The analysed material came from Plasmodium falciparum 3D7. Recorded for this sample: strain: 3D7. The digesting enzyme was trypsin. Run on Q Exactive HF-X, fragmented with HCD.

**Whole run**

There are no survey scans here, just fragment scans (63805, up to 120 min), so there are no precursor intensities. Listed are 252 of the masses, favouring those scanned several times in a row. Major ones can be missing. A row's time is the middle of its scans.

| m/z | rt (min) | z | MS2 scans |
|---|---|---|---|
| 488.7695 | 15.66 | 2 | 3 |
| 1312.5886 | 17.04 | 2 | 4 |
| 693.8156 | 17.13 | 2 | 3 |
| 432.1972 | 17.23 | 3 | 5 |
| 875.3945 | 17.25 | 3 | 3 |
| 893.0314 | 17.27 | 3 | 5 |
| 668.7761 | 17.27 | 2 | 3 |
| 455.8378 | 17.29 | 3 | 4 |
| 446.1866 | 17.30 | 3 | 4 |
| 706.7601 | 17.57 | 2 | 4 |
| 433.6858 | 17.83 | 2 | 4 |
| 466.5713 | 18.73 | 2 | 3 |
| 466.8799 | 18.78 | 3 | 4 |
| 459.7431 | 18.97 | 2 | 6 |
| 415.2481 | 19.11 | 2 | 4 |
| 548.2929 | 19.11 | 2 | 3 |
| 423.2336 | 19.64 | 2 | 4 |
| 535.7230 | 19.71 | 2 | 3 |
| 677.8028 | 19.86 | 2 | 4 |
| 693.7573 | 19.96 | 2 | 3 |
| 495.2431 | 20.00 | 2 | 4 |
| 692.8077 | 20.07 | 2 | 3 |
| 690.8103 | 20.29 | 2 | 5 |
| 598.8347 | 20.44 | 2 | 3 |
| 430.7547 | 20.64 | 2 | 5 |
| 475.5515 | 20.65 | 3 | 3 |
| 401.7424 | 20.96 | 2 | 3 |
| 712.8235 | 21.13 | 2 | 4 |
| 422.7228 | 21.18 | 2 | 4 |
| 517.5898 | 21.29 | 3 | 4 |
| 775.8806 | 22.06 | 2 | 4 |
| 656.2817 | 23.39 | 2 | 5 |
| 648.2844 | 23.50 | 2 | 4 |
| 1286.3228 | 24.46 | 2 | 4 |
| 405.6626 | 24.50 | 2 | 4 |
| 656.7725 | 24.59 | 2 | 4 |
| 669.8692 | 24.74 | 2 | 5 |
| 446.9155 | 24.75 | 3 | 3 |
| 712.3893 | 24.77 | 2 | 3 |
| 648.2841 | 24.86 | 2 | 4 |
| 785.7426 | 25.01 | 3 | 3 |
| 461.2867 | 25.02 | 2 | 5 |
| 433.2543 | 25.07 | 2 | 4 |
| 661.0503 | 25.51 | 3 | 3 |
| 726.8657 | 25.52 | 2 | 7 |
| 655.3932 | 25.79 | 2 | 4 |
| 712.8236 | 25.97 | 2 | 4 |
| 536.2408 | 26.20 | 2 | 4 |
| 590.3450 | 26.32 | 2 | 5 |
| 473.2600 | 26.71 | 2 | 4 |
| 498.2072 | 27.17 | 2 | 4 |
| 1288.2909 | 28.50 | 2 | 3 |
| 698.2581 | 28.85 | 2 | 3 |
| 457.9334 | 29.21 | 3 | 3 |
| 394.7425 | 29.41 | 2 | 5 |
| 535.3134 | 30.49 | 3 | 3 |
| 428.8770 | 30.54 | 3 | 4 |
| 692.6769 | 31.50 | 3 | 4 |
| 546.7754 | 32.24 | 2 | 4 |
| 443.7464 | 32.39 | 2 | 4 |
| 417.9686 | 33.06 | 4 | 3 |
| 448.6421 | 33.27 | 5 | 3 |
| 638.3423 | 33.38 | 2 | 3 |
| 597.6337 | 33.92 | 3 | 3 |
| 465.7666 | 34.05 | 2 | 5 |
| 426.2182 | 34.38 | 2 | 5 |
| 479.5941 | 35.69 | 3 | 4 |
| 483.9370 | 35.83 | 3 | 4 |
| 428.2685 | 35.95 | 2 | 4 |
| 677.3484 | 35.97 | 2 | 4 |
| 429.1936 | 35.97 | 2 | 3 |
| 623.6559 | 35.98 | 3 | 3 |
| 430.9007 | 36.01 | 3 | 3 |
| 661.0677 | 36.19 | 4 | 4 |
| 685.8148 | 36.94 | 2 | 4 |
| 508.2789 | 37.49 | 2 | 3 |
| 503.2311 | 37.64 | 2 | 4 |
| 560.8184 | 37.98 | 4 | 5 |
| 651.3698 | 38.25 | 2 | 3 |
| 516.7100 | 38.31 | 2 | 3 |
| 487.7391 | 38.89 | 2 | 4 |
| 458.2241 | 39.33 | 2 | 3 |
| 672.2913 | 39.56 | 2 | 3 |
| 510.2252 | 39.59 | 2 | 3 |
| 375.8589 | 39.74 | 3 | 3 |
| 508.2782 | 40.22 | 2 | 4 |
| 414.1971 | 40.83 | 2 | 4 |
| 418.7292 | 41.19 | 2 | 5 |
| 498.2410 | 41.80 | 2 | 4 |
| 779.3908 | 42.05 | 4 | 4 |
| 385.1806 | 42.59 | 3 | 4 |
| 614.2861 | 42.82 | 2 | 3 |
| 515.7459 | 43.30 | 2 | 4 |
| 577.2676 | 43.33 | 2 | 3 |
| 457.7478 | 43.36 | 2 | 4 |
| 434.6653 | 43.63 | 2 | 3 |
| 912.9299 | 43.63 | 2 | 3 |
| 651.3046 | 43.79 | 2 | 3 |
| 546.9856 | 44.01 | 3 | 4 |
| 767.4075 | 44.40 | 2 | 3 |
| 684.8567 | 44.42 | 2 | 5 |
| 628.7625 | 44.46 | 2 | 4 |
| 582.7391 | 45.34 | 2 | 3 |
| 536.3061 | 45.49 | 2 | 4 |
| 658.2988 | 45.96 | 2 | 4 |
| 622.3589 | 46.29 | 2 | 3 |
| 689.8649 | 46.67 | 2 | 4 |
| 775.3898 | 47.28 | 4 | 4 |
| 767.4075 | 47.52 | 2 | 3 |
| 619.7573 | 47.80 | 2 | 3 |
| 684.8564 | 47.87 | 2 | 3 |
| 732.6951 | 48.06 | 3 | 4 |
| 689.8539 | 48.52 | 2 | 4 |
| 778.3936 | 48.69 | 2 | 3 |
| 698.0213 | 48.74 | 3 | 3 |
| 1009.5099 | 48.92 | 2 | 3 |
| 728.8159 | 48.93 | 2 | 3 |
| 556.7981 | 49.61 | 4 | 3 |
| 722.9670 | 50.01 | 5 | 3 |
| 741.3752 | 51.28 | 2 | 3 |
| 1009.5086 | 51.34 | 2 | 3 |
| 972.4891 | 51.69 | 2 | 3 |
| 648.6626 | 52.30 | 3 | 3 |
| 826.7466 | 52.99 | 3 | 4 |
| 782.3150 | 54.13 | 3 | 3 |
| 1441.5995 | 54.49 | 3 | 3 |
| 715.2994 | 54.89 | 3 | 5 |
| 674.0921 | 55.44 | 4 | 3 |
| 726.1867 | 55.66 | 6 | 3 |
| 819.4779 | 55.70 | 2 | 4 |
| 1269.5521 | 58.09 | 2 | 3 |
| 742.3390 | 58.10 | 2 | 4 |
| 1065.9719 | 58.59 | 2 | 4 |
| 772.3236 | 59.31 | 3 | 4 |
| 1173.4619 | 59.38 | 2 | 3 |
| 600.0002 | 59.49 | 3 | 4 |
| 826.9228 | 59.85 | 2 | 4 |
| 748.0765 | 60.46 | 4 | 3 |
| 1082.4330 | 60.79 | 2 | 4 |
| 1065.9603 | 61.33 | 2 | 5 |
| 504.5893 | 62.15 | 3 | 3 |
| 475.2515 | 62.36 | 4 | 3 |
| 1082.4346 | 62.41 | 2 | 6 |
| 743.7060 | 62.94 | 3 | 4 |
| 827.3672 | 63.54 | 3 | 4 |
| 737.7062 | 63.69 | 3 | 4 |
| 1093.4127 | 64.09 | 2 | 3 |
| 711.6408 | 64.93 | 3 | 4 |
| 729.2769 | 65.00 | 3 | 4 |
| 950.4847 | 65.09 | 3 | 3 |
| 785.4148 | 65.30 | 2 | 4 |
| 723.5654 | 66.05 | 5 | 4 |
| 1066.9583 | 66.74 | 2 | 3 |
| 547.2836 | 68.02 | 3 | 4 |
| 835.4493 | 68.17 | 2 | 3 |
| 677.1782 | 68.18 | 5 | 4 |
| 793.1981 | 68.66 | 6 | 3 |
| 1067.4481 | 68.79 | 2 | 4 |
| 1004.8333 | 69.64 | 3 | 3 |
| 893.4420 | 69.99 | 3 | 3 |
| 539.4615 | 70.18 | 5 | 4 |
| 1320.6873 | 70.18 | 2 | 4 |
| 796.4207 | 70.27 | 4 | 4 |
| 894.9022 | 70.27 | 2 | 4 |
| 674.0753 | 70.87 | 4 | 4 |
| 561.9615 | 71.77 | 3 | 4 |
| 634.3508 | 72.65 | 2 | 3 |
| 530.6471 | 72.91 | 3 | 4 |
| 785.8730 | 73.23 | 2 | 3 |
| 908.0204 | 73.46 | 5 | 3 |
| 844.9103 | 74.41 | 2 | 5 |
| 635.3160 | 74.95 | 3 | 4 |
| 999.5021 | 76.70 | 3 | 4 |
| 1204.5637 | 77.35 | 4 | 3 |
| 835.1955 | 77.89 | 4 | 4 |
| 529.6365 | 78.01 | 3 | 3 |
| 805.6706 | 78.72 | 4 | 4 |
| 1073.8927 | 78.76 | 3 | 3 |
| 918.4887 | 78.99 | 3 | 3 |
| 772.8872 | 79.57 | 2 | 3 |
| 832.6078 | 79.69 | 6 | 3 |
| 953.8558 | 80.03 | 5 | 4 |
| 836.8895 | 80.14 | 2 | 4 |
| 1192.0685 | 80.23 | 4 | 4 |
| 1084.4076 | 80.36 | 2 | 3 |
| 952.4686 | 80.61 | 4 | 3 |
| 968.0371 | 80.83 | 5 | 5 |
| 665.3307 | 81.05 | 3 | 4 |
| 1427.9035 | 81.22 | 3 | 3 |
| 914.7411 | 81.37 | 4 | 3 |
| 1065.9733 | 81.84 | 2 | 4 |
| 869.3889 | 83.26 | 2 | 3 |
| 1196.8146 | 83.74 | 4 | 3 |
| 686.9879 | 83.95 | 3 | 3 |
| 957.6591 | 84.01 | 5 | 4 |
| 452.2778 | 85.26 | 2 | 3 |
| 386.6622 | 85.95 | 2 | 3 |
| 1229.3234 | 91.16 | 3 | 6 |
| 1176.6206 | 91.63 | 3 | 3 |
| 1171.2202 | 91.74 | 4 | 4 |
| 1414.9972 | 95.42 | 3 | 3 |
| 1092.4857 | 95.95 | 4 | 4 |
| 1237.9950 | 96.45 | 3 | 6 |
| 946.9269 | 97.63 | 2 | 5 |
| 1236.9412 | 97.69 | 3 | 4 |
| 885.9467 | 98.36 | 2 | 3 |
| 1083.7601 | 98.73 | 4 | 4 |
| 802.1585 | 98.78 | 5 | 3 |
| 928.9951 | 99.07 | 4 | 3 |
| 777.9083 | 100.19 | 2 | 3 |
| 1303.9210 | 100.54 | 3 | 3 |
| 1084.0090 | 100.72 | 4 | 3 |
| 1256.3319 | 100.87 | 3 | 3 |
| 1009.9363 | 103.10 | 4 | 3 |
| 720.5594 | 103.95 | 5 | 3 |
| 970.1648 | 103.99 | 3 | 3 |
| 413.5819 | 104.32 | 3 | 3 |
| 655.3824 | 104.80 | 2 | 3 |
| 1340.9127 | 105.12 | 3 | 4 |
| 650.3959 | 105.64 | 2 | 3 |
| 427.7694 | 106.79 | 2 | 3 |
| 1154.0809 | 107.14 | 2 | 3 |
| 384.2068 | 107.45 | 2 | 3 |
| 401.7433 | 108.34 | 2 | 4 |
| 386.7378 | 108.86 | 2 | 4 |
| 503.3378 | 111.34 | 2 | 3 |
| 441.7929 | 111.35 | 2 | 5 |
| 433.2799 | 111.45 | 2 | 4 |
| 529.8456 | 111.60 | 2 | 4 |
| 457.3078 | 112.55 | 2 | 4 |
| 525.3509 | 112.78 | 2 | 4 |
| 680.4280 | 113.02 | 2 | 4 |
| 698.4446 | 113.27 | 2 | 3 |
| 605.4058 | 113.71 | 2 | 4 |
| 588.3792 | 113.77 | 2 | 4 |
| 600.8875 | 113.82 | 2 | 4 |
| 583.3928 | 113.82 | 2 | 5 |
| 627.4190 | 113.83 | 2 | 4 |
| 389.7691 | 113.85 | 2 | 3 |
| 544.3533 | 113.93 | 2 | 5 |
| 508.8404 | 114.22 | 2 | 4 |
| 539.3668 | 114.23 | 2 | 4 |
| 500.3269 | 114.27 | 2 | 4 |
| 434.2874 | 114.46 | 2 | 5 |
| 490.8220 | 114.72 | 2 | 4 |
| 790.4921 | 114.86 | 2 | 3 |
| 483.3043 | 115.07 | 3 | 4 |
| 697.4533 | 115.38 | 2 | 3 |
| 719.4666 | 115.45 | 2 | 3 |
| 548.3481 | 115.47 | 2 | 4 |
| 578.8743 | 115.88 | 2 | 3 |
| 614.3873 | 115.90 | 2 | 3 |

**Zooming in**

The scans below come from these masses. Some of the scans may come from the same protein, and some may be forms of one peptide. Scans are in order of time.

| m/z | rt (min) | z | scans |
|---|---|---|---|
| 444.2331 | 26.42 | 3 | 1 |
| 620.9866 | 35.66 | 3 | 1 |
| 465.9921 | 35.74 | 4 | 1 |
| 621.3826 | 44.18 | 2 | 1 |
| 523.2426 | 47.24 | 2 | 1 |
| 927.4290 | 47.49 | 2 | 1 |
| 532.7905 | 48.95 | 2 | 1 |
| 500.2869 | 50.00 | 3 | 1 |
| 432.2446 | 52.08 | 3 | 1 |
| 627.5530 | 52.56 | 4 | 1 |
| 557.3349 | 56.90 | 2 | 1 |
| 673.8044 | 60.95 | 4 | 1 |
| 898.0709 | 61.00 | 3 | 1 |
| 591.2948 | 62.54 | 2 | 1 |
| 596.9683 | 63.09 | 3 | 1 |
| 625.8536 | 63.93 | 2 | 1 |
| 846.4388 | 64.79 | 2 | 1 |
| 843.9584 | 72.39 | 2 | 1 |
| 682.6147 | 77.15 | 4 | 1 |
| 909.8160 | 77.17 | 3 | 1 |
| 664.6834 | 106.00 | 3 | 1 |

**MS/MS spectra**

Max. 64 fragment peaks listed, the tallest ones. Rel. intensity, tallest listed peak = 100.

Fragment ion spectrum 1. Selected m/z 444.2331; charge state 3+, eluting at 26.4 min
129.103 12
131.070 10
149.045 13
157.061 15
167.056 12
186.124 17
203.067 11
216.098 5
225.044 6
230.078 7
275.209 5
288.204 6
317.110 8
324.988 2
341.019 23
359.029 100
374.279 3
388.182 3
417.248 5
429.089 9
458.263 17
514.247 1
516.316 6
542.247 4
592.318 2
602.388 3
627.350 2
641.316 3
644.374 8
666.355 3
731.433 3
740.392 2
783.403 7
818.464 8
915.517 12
What it could be: unassigned

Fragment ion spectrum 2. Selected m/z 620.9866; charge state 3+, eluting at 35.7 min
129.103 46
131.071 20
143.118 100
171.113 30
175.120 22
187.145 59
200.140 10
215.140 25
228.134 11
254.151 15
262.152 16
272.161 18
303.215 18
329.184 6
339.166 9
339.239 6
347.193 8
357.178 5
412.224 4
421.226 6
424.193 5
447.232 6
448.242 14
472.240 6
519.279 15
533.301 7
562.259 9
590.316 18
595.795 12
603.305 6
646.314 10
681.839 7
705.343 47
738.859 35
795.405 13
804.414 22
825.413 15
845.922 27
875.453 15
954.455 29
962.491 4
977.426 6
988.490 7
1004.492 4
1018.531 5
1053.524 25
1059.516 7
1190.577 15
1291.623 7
What it could be:
- GITINATHVEYETEKR (99%)
Source protein: Elongation factor Tu (PF3D7_1330600, Q8IE20)
Fragment annotation:
143.118	a(2)
187.145	int IT-CO
738.859	y(12)++
171.113	b(2)
954.455	y(7)
845.922	y(14)++
1053.524	y(8)
215.140	int IT
175.120	y(1)
303.215	y(2)
272.161	b(3)
1190.577	y(9)
825.413	y(6)
254.151	b(3)-H2O
795.405	y(13)++
595.795	y(9)++
228.134	int IN
646.314	y(10)++
200.140	int IN-CO
533.301	y(4)
1291.623	y(10)
681.839	y(11)++
329.184	int TIN
424.193	int NATH
1018.531	b(10)-H2O

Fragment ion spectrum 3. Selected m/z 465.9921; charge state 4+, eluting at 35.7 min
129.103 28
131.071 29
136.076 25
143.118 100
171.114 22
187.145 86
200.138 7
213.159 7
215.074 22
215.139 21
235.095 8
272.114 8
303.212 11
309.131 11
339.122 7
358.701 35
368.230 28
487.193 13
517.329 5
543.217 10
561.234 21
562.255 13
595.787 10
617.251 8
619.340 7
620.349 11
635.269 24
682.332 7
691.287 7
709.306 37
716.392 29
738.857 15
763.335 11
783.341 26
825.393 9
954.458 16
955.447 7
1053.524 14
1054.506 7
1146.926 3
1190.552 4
The same neutral mass as scan 2, in a different charge state and at about the same time. The peaks in common include that scan's b(2), y(2), y(7), y(8), y(9)++ and y(12)++.
What it could be:
- GITINATHVEYETEKR (90%)
Source protein: Elongation factor Tu (PF3D7_1330600, Q8IE20)
Fragment annotation:
143.118	a(2)
136.076	imm Y
171.114	b(2)
954.458	y(7)
738.857	y(12)++
1053.524	y(8)
303.212	y(2)
595.787	y(9)++

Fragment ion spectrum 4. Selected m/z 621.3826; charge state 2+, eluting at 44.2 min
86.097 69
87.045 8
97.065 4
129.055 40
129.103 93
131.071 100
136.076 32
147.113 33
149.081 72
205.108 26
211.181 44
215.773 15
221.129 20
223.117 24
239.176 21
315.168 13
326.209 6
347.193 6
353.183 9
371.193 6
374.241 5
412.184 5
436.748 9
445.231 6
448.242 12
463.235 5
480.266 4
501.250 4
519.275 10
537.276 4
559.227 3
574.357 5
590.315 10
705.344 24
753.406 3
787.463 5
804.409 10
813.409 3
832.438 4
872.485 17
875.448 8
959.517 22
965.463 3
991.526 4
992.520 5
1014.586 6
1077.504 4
What it could be:
- KVNLNVSILNK (80%)
- another sequence or form (20%)
Source protein: Uncharacterized protein (PF3D7_1308000, C0H5A5), if the peptide is right
Fragment annotation:
129.103	y(1)-H2O
86.097	imm L/I
147.113	y(1)
574.357	y(5)
374.241	y(3)
787.463	y(7)

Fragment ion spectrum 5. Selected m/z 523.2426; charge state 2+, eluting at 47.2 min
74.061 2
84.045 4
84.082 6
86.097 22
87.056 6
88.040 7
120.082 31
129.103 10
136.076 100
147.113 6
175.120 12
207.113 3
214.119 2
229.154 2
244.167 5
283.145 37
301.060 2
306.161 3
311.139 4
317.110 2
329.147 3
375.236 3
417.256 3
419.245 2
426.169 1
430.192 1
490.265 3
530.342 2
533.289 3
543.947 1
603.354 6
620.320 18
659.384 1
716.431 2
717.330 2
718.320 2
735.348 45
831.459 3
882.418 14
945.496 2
What it could be:
- YFDSNIMR (99%)
Source protein: Plasmodium RESA N-terminal domain-containing protein (PF3D7_0831400, C0H4Z7)
Fragment annotation:
136.076	imm Y
735.348	y(6)
283.145	a(2)
120.082	imm F
86.097	imm L/I
620.320	y(5)
882.418	y(7)
175.120	y(1)
88.040	imm D
87.056	imm N
311.139	b(2)
306.161	y(2)
533.289	y(4)
317.110	int DSN
718.320	y(6)-NH3
419.245	y(3)
430.192	int DSNI
426.169	b(3)

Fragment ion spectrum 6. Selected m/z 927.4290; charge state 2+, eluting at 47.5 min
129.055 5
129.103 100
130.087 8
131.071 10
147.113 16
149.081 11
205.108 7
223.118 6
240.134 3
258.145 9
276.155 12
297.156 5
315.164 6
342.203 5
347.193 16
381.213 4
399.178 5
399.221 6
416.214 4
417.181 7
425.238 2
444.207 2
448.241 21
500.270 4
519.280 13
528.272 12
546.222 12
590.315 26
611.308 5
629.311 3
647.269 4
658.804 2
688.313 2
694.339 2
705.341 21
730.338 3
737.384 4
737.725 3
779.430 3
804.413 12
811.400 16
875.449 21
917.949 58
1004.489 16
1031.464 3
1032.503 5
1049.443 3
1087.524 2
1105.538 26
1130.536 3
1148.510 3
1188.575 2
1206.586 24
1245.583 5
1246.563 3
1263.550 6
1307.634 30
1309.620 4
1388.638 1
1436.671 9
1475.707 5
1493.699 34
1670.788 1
What it could be: unknown

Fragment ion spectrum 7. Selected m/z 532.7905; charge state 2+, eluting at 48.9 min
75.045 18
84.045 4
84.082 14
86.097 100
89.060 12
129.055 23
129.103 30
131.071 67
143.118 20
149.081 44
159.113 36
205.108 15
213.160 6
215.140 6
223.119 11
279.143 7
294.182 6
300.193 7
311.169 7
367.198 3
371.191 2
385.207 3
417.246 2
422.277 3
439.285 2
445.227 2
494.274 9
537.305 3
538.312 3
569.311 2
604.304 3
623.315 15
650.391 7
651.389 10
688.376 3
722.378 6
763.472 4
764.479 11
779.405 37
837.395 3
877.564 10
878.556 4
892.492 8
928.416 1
What it could be:
- ATIGVEFATR (98%)
Source protein: Ras-related protein Rab-11B (PF3D7_1340700, C0H5G2)
Fragment annotation:
86.097	imm L/I
779.405	y(7)
623.315	y(5)
494.274	y(4)
892.492	y(8)
722.378	y(6)
84.045	imm E-H2O
Likely also present: SVIILDKFK/2 at m/z 531.83, with y(2) 294.182, b(3) 300.193, y(3) 422.277, y(4) 537.305, y(5) 650.391, y(6) 763.472

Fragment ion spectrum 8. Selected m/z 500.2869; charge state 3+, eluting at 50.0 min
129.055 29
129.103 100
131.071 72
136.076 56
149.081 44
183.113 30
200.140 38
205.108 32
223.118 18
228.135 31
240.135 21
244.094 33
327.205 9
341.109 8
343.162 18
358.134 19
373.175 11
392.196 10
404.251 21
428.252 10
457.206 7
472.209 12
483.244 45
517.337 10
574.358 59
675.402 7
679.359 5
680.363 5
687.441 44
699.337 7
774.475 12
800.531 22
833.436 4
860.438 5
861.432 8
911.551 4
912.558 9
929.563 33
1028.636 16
What it could be:
- LNDQVEILGIKEK (99%)
Source protein: Elongation factor Tu (PF3D7_1330600, Q8IE20)
Fragment annotation:
129.103	y(1)-H2O
574.358	y(5)
687.441	y(6)
200.140	a(2)
929.563	y(8)
228.135	b(2)
800.531	y(7)
404.251	y(3)
358.134	int NDQ
343.162	b(3)
1028.636	y(9)
517.337	y(4)
428.252	int GIKE
699.337	b(6)
457.206	int NDQV
911.551	y(8)-H2O

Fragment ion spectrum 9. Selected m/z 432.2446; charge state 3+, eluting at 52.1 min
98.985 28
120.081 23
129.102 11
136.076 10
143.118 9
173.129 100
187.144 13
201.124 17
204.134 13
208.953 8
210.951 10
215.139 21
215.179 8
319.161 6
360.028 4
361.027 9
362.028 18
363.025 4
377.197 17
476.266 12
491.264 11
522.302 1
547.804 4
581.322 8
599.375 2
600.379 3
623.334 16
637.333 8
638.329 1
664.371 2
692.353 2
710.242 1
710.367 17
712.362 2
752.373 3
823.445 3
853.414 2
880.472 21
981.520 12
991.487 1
What it could be:
- TVITGIEMFRK (99%)
Source protein: Elongation factor Tu (PF3D7_1330600, Q8IE20)
Fragment annotation:
173.129	a(2)
120.081	imm F
880.472	y(7)
215.139	int IT
710.367	y(5)
201.124	b(2)
187.144	int IT-CO
981.520	y(8)
129.102	y(1)-H2O
491.264	y(8)++
581.322	y(4)
547.804	y(9)++
823.445	y(6)
692.353	y(5)-H2O

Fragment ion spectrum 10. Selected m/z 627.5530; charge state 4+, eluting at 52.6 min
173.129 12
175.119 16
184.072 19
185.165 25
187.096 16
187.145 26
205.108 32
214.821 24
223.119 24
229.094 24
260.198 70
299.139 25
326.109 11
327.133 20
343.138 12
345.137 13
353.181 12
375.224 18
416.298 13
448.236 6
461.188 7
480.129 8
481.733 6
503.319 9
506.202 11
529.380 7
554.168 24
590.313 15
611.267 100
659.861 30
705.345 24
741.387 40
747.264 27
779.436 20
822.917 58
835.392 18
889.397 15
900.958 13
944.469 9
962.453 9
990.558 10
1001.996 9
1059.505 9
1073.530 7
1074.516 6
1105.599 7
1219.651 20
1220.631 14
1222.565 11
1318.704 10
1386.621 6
What it could be:
- NNNYNSGVYYVNDKDMLKDIK (99%)
Source protein: Uncharacterized protein (PF3D7_1308000, C0H5A5)
Fragment annotation:
260.198	y(2)
822.917	y(13)++
741.387	y(12)++
659.861	y(11)++
747.264	b(7)-NH3
229.094	b(2)
1219.651	y(10)
375.224	y(3)
900.958	y(15)++
343.138	b(3)
506.202	b(4)
326.109	b(3)-NH3
1318.704	y(11)
990.558	y(8)
503.319	y(4)
944.469	y(16)++
1105.599	y(9)
1074.516	y(18)-NH3++

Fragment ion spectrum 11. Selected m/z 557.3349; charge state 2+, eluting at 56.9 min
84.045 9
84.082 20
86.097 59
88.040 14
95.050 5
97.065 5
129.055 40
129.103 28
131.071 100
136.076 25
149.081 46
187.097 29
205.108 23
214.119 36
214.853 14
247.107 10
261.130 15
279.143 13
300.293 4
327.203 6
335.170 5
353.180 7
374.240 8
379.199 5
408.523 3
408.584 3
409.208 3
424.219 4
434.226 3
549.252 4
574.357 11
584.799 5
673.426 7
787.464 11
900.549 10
What it could be:
- VNLNVSILNK (99%)
Source protein: Uncharacterized protein (PF3D7_1308000, C0H5A5)
Fragment annotation:
86.097	imm L/I
214.119	b(2)
129.103	y(1)-H2O
84.082	imm K-NH3
787.464	y(7)
574.357	y(5)
900.549	y(8)
374.240	y(3)
673.426	y(6)
327.203	b(3)
424.219	b(4)-NH3

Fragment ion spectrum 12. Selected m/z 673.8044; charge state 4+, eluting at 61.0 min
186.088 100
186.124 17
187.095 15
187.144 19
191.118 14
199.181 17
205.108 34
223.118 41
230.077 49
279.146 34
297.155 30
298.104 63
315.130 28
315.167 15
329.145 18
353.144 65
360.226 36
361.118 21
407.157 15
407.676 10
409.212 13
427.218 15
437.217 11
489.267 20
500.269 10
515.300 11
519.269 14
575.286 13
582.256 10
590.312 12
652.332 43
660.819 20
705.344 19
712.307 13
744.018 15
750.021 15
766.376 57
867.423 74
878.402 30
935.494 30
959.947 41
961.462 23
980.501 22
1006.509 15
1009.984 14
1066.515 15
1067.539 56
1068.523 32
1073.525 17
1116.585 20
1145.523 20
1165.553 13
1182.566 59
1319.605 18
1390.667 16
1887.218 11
What it could be:
- ANEMDNVYHDIAHDSLTNYENVK (99%)
Source protein: Multidrug resistance protein 2 (PF3D7_1447900, Q8IKZ6)
Fragment annotation:
186.088	b(2)
867.423	y(7)
298.104	b(3)-NH3
1182.566	y(10)
766.376	y(6)
1067.539	y(9)
230.077	int DN
652.332	y(5)
959.947	y(16)++
360.226	y(3)
315.130	b(3)
980.501	y(8)
361.118	int MDN
489.267	y(4)
329.145	int DNV
1319.605	y(11)
1390.667	y(12)
407.157	int NYE
1066.515	y(18)++
1165.553	y(10)-NH3
437.217	int HDIA

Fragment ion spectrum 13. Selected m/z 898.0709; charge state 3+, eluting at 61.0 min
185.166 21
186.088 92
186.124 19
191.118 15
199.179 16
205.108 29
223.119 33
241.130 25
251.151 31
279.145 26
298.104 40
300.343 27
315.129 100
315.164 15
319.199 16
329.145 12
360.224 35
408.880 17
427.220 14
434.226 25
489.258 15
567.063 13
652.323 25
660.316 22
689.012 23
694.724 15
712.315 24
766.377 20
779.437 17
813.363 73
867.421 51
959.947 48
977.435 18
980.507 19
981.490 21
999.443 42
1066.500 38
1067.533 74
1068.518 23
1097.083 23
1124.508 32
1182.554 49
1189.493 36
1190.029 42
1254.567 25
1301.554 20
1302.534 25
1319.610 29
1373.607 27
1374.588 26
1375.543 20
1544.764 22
Same neutral mass as scan 12, in a different charge state and at about the same time. Recurring here: scan 12's y(6), y(7), y(8), y(9), y(10), y(11), y(16)++ and y(18)++.
What it could be:
- ANEMDNVYHDIAHDSLTNYENVK (99%)
Source protein: Multidrug resistance protein 2 (PF3D7_1447900, Q8IKZ6)
Fragment annotation:
315.129	b(3)
186.088	b(2)
1067.533	y(9)
867.421	y(7)
1182.554	y(10)
959.947	y(16)++
298.104	b(3)-NH3
1066.500	y(18)++
360.224	y(3)
1319.610	y(11)
1373.607	y(12)-NH3
1302.534	b(11)
652.323	y(5)
660.316	y(11)++
766.377	y(6)
980.507	y(8)
489.258	y(4)
329.145	int DNV

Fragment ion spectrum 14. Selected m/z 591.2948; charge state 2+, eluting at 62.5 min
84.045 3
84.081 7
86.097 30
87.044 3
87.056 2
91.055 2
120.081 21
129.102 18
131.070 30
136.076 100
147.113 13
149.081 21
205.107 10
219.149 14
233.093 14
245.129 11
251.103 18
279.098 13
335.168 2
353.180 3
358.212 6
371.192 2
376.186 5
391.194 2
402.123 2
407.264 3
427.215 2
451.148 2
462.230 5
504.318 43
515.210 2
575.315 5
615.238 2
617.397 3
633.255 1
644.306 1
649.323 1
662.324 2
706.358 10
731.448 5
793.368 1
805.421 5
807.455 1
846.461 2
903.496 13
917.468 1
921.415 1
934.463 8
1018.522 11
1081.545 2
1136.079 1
What it could be:
- YDGDNIPFIK (99%)
Source protein: Elongation factor Tu (PF3D7_1330600, Q8IE20)
Fragment annotation:
136.076	imm Y
504.318	y(4)
86.097	imm L/I
120.081	imm F
129.102	y(1)-H2O
251.103	a(2)
279.098	b(2)
903.496	y(8)
147.113	y(1)
245.129	int PF
1018.522	y(9)
84.081	imm K-NH3
358.212	int IPF
731.448	y(6)
407.264	y(3)
617.397	y(5)
87.056	imm N
451.148	b(4)
402.123	int DGDN
846.461	y(7)

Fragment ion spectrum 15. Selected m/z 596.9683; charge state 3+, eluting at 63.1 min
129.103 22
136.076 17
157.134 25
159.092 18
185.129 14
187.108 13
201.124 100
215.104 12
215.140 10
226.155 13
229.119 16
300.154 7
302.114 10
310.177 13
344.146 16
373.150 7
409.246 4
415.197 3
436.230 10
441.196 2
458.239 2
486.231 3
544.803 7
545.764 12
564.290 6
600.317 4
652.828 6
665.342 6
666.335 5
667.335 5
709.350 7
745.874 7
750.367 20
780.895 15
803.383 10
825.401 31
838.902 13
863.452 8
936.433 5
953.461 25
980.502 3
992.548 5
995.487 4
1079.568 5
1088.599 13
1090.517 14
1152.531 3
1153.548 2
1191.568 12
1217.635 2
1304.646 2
What it could be:
- DLDVEEPKLPEDVYK (99%)
Source protein: 26S proteasome regulatory subunit RPN1, putative (PF3D7_0205900, O96153)
Fragment annotation:
201.124	a(2)
129.103	y(1)-H2O
750.367	y(6)
136.076	imm Y
229.119	b(2)
344.146	b(3)
780.895	y(13)++
187.108	int DV-CO
1088.599	y(9)
310.177	y(2)
226.155	int PK
215.104	int DV
863.452	y(7)
544.803	y(9)++
600.317	y(10)-H2O++
409.246	y(3)
441.196	int PEDV
1217.635	y(10)

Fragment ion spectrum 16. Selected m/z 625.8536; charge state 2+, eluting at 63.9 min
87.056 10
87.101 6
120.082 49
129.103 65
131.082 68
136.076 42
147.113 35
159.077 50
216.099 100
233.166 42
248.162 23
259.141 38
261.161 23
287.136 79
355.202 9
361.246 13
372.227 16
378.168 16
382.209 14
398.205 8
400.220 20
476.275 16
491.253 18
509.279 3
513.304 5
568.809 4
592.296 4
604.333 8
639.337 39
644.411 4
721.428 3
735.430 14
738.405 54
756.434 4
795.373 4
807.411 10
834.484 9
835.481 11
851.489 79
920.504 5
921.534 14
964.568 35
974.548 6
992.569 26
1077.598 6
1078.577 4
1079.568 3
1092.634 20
What it could be:
- SAGAILVYDITK (99%)
Source protein: Ras-related protein Rab-11B (PF3D7_1340700, C0H5G2)
Fragment annotation:
216.099	b(3)
287.136	b(4)
851.489	y(7)
131.082	a(2)
129.103	y(1)-H2O
738.405	y(6)
159.077	b(2)
136.076	imm Y
639.337	y(5)
259.141	a(4)
147.113	y(1)
964.568	y(8)
248.162	y(2)
400.220	b(5)
1092.634	y(10)
491.253	int LVYD
476.275	y(4)
372.227	a(5)
378.168	int VYD
382.209	b(5)-H2O
361.246	y(3)
513.304	b(6)

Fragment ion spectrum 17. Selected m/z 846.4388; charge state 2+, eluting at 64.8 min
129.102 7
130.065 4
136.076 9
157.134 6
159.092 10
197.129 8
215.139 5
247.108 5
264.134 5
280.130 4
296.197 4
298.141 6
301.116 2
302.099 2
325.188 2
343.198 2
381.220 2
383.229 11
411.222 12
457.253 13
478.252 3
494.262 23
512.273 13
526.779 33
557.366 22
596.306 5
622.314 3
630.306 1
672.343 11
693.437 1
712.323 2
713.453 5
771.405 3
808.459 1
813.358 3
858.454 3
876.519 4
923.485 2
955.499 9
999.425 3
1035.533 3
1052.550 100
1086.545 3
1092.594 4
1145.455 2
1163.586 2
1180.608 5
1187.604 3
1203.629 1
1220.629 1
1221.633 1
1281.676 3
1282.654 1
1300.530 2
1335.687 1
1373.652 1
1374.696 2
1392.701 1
What it could be:
- ALNGDQSEYGVPSILK selected as M+1 (90%)
Source protein: Elongation factor Tu (PF3D7_1330600, Q8IE20)
Fragment annotation:
557.366	y(5)
136.076	imm Y
129.102	y(1)-H2O
157.134	a(2)
713.453	y(7)
1092.594	y(10)
876.519	y(8)
1374.696	y(13)-H2O
1392.701	y(13)
1203.629	y(11)-NH3
1335.687	y(12)

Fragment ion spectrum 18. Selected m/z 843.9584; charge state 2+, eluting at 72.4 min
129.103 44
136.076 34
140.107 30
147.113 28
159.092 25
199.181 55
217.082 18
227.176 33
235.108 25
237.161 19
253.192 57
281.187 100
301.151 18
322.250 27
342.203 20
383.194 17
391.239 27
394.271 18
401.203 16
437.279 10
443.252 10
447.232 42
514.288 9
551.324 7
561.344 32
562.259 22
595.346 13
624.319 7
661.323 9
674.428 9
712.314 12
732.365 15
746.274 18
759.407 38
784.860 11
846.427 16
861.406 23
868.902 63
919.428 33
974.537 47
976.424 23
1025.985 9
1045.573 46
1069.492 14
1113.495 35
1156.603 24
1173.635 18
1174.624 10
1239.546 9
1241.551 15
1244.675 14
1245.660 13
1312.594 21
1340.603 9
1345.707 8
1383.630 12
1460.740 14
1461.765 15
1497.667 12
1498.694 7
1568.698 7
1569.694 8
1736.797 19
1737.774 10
What it could be:
- ILDTAQAGDQIGIMLK (99%)
Source protein: Elongation factor Tu (PF3D7_1330600, Q8IE20)
Fragment annotation:
199.181	a(2)
974.537	y(9)
1045.573	y(10)
129.103	y(1)-H2O
227.176	b(2)
561.344	y(5)
147.113	y(1)
391.239	y(3)
1156.603	y(11)-NH3
342.203	b(3)
1173.635	y(11)
301.151	int TAQ
401.203	int LDTA
1244.675	y(12)
1460.740	y(14)
443.252	b(4)
514.288	b(5)
674.428	y(6)
1345.707	y(13)

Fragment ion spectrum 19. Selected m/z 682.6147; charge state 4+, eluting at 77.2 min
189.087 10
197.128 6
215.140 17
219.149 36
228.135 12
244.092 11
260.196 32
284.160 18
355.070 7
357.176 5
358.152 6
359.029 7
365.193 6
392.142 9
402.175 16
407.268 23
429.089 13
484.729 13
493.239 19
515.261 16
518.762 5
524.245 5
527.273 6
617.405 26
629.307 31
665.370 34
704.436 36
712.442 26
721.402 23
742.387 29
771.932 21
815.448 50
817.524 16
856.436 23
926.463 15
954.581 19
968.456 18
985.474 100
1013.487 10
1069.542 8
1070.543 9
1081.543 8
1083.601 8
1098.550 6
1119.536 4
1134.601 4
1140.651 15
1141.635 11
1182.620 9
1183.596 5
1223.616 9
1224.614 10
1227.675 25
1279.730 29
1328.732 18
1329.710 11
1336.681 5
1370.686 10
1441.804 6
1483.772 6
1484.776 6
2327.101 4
What it could be:
- YTHLNLNEISTLTSGEHLSPIFLK (99%)
Source protein: 26S proteasome regulatory subunit RPN1, putative (PF3D7_0205900, O96153)
Fragment annotation:
985.474	b(8)
815.448	y(15)++
704.436	y(6)
260.196	y(2)
629.307	b(5)
742.387	b(6)
617.405	y(5)
1227.675	y(11)
856.436	b(7)
407.268	y(3)
721.402	y(13)++
771.932	y(14)++
954.581	y(8)
493.239	b(8)++
1328.732	y(12)
968.456	b(8)-NH3
215.140	int TL
402.175	b(3)
817.524	y(7)
515.261	b(4)
1140.651	y(10)
484.729	b(8)-NH3++
228.135	int LN
244.092	int NE
189.087	int ST
1083.601	y(9)
1081.543	b(9)-NH3
1098.550	b(9)
365.193	int HLN
1484.776	b(13)-NH3 M+1
1483.772	b(13)-NH3
197.128	int TL-H2O
1441.804	y(13)
357.176	int LNE

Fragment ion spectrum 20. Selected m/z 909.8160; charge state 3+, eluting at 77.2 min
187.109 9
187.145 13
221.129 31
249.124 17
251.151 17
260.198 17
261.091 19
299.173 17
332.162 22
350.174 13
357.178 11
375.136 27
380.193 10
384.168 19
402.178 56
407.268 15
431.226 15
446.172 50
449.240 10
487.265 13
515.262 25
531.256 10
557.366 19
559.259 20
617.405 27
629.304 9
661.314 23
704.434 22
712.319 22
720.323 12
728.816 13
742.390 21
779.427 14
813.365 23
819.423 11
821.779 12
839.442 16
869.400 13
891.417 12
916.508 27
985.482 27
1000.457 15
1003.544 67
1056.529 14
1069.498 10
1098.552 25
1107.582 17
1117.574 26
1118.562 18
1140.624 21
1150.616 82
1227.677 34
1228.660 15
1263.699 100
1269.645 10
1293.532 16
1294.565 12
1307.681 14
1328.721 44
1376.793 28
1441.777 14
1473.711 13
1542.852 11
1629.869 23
The same neutral mass as scan 19, in a different charge state and at about the same time. Recurring here: that scan's b(8), b(9), y(2), y(3), y(5), y(6), y(11) and y(12).
What it could be:
- YTHLNLNEISTLTSGEHLSPIFLK (99%)
Source protein: 26S proteasome regulatory subunit RPN1, putative (PF3D7_0205900, O96153)
Fragment annotation:
402.178	b(3)
1328.721	y(12)
1227.677	y(11)
617.405	y(5)
985.482	b(8)
515.262	b(4)
1098.552	b(9)
1629.869	y(15)
704.434	y(6)
742.390	b(6)
1140.624	y(10)
384.168	b(3)-H2O
260.198	y(2)
249.124	b(4)-H2O++
407.268	y(3)
487.265	a(4)
821.779	y(22)+++
1542.852	y(14)
357.178	int LNE
380.193	int EHL
629.304	b(5)

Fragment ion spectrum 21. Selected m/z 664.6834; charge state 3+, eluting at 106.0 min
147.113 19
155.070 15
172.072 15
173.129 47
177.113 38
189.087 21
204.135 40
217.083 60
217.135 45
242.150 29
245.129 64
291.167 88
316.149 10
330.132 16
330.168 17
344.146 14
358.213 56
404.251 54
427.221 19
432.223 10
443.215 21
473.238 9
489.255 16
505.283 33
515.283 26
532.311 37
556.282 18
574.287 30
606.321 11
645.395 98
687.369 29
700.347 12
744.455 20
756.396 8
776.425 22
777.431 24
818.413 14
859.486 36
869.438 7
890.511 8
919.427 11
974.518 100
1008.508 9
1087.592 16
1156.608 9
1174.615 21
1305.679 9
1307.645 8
What it could be:
- TDLPFLMSIDDVLQISGK (99%)
Source protein: Elongation factor Tu (PF3D7_1330600, Q8IE20)
Fragment annotation:
974.518	y(9)
645.395	y(6)
291.167	y(3)
245.129	int PF
217.083	b(2)
358.213	int LPF
404.251	y(4)
217.135	int PF-CO
204.135	y(2)
532.311	y(5)
859.486	y(8)
574.287	b(5)
687.369	b(6)
242.150	int LQ
515.283	y(5)-NH3
189.087	a(2)
443.215	int IDDV
744.455	y(7)
147.113	y(1)
427.221	b(4)
556.282	b(5)-H2O
330.168	b(3)
330.132	int DDV
1087.592	y(10)
489.255	int PFLM
344.146	int IDD
818.413	b(7)
316.149	int SID
1156.608	y(11)-H2O
473.238	int DLPF
1305.679	y(12)

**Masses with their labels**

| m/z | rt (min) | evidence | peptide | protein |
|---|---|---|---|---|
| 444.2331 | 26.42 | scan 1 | unassigned | - |
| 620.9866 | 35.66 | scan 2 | GITINATHVEYETEKR | Elongation factor Tu (Q8IE20) |
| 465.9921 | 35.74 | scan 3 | GITINATHVEYETEKR | Elongation factor Tu (Q8IE20) |
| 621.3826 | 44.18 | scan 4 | KVNLNVSILNK (uncertain) | Uncharacterized protein (C0H5A5), if the peptide is right |
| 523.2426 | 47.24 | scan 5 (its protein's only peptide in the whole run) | YFDSNIMR | Plasmodium RESA N-terminal domain-containing protein (C0H4Z7) (rests on one peptide) |
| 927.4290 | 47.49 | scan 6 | unassigned | - |
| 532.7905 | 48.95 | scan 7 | ATIGVEFATR | Ras-related protein Rab-11B (C0H5G2) |
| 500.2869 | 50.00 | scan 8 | LNDQVEILGIKEK | Elongation factor Tu (Q8IE20) |
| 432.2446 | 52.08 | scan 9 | TVITGIEMFRK | Elongation factor Tu (Q8IE20) |
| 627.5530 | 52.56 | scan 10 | NNNYNSGVYYVNDKDMLKDIK | Uncharacterized protein (C0H5A5) |
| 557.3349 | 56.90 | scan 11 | VNLNVSILNK | Uncharacterized protein (C0H5A5) |
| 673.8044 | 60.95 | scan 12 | ANEMDNVYHDIAHDSLTNYENVK | Multidrug resistance protein 2 (Q8IKZ6) |
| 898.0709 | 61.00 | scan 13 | ANEMDNVYHDIAHDSLTNYENVK | Multidrug resistance protein 2 (Q8IKZ6) |
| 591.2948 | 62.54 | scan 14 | YDGDNIPFIK | Elongation factor Tu (Q8IE20) |
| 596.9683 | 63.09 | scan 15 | DLDVEEPKLPEDVYK | 26S proteasome regulatory subunit RPN1, putative (O96153) |
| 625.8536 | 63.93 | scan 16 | SAGAILVYDITK | Ras-related protein Rab-11B (C0H5G2) |
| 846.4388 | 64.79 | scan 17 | ALNGDQSEYGVPSILK selected as M+1 | Elongation factor Tu (Q8IE20) |
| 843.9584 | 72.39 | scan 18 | ILDTAQAGDQIGIMLK | Elongation factor Tu (Q8IE20) |
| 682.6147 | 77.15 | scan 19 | YTHLNLNEISTLTSGEHLSPIFLK | 26S proteasome regulatory subunit RPN1, putative (O96153) |
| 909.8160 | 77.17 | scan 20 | YTHLNLNEISTLTSGEHLSPIFLK | 26S proteasome regulatory subunit RPN1, putative (O96153) |
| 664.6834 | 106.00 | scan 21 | TDLPFLMSIDDVLQISGK | Elongation factor Tu (Q8IE20) |

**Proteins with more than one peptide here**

- Scans 2, 3, 8, 9, 14, 17, 18 and 21: 7 peptides of Elongation factor Tu (PF3D7_1330600, Q8IE20). These scans cover residues 169-184, 272-281, 287-302, 318-335, 350-362 and 366-392 of its 505 residues.
- Scans 7 and 16: 2 peptides of Ras-related protein Rab-11B (PF3D7_1340700, C0H5G2). These scans cover residues 40-49 and 83-94 of its 229 residues.
- Scans 10 and 11: 2 peptides of Uncharacterized protein (PF3D7_1308000, C0H5A5). These scans cover residues 386-395 and 546-566 of its 830 residues. Scan 4 may belong here too.
- Scans 15, 19 and 20: 2 peptides of 26S proteasome regulatory subunit RPN1, putative (PF3D7_0205900, O96153). These scans cover residues 321-344 and 348-362 of its 966 residues.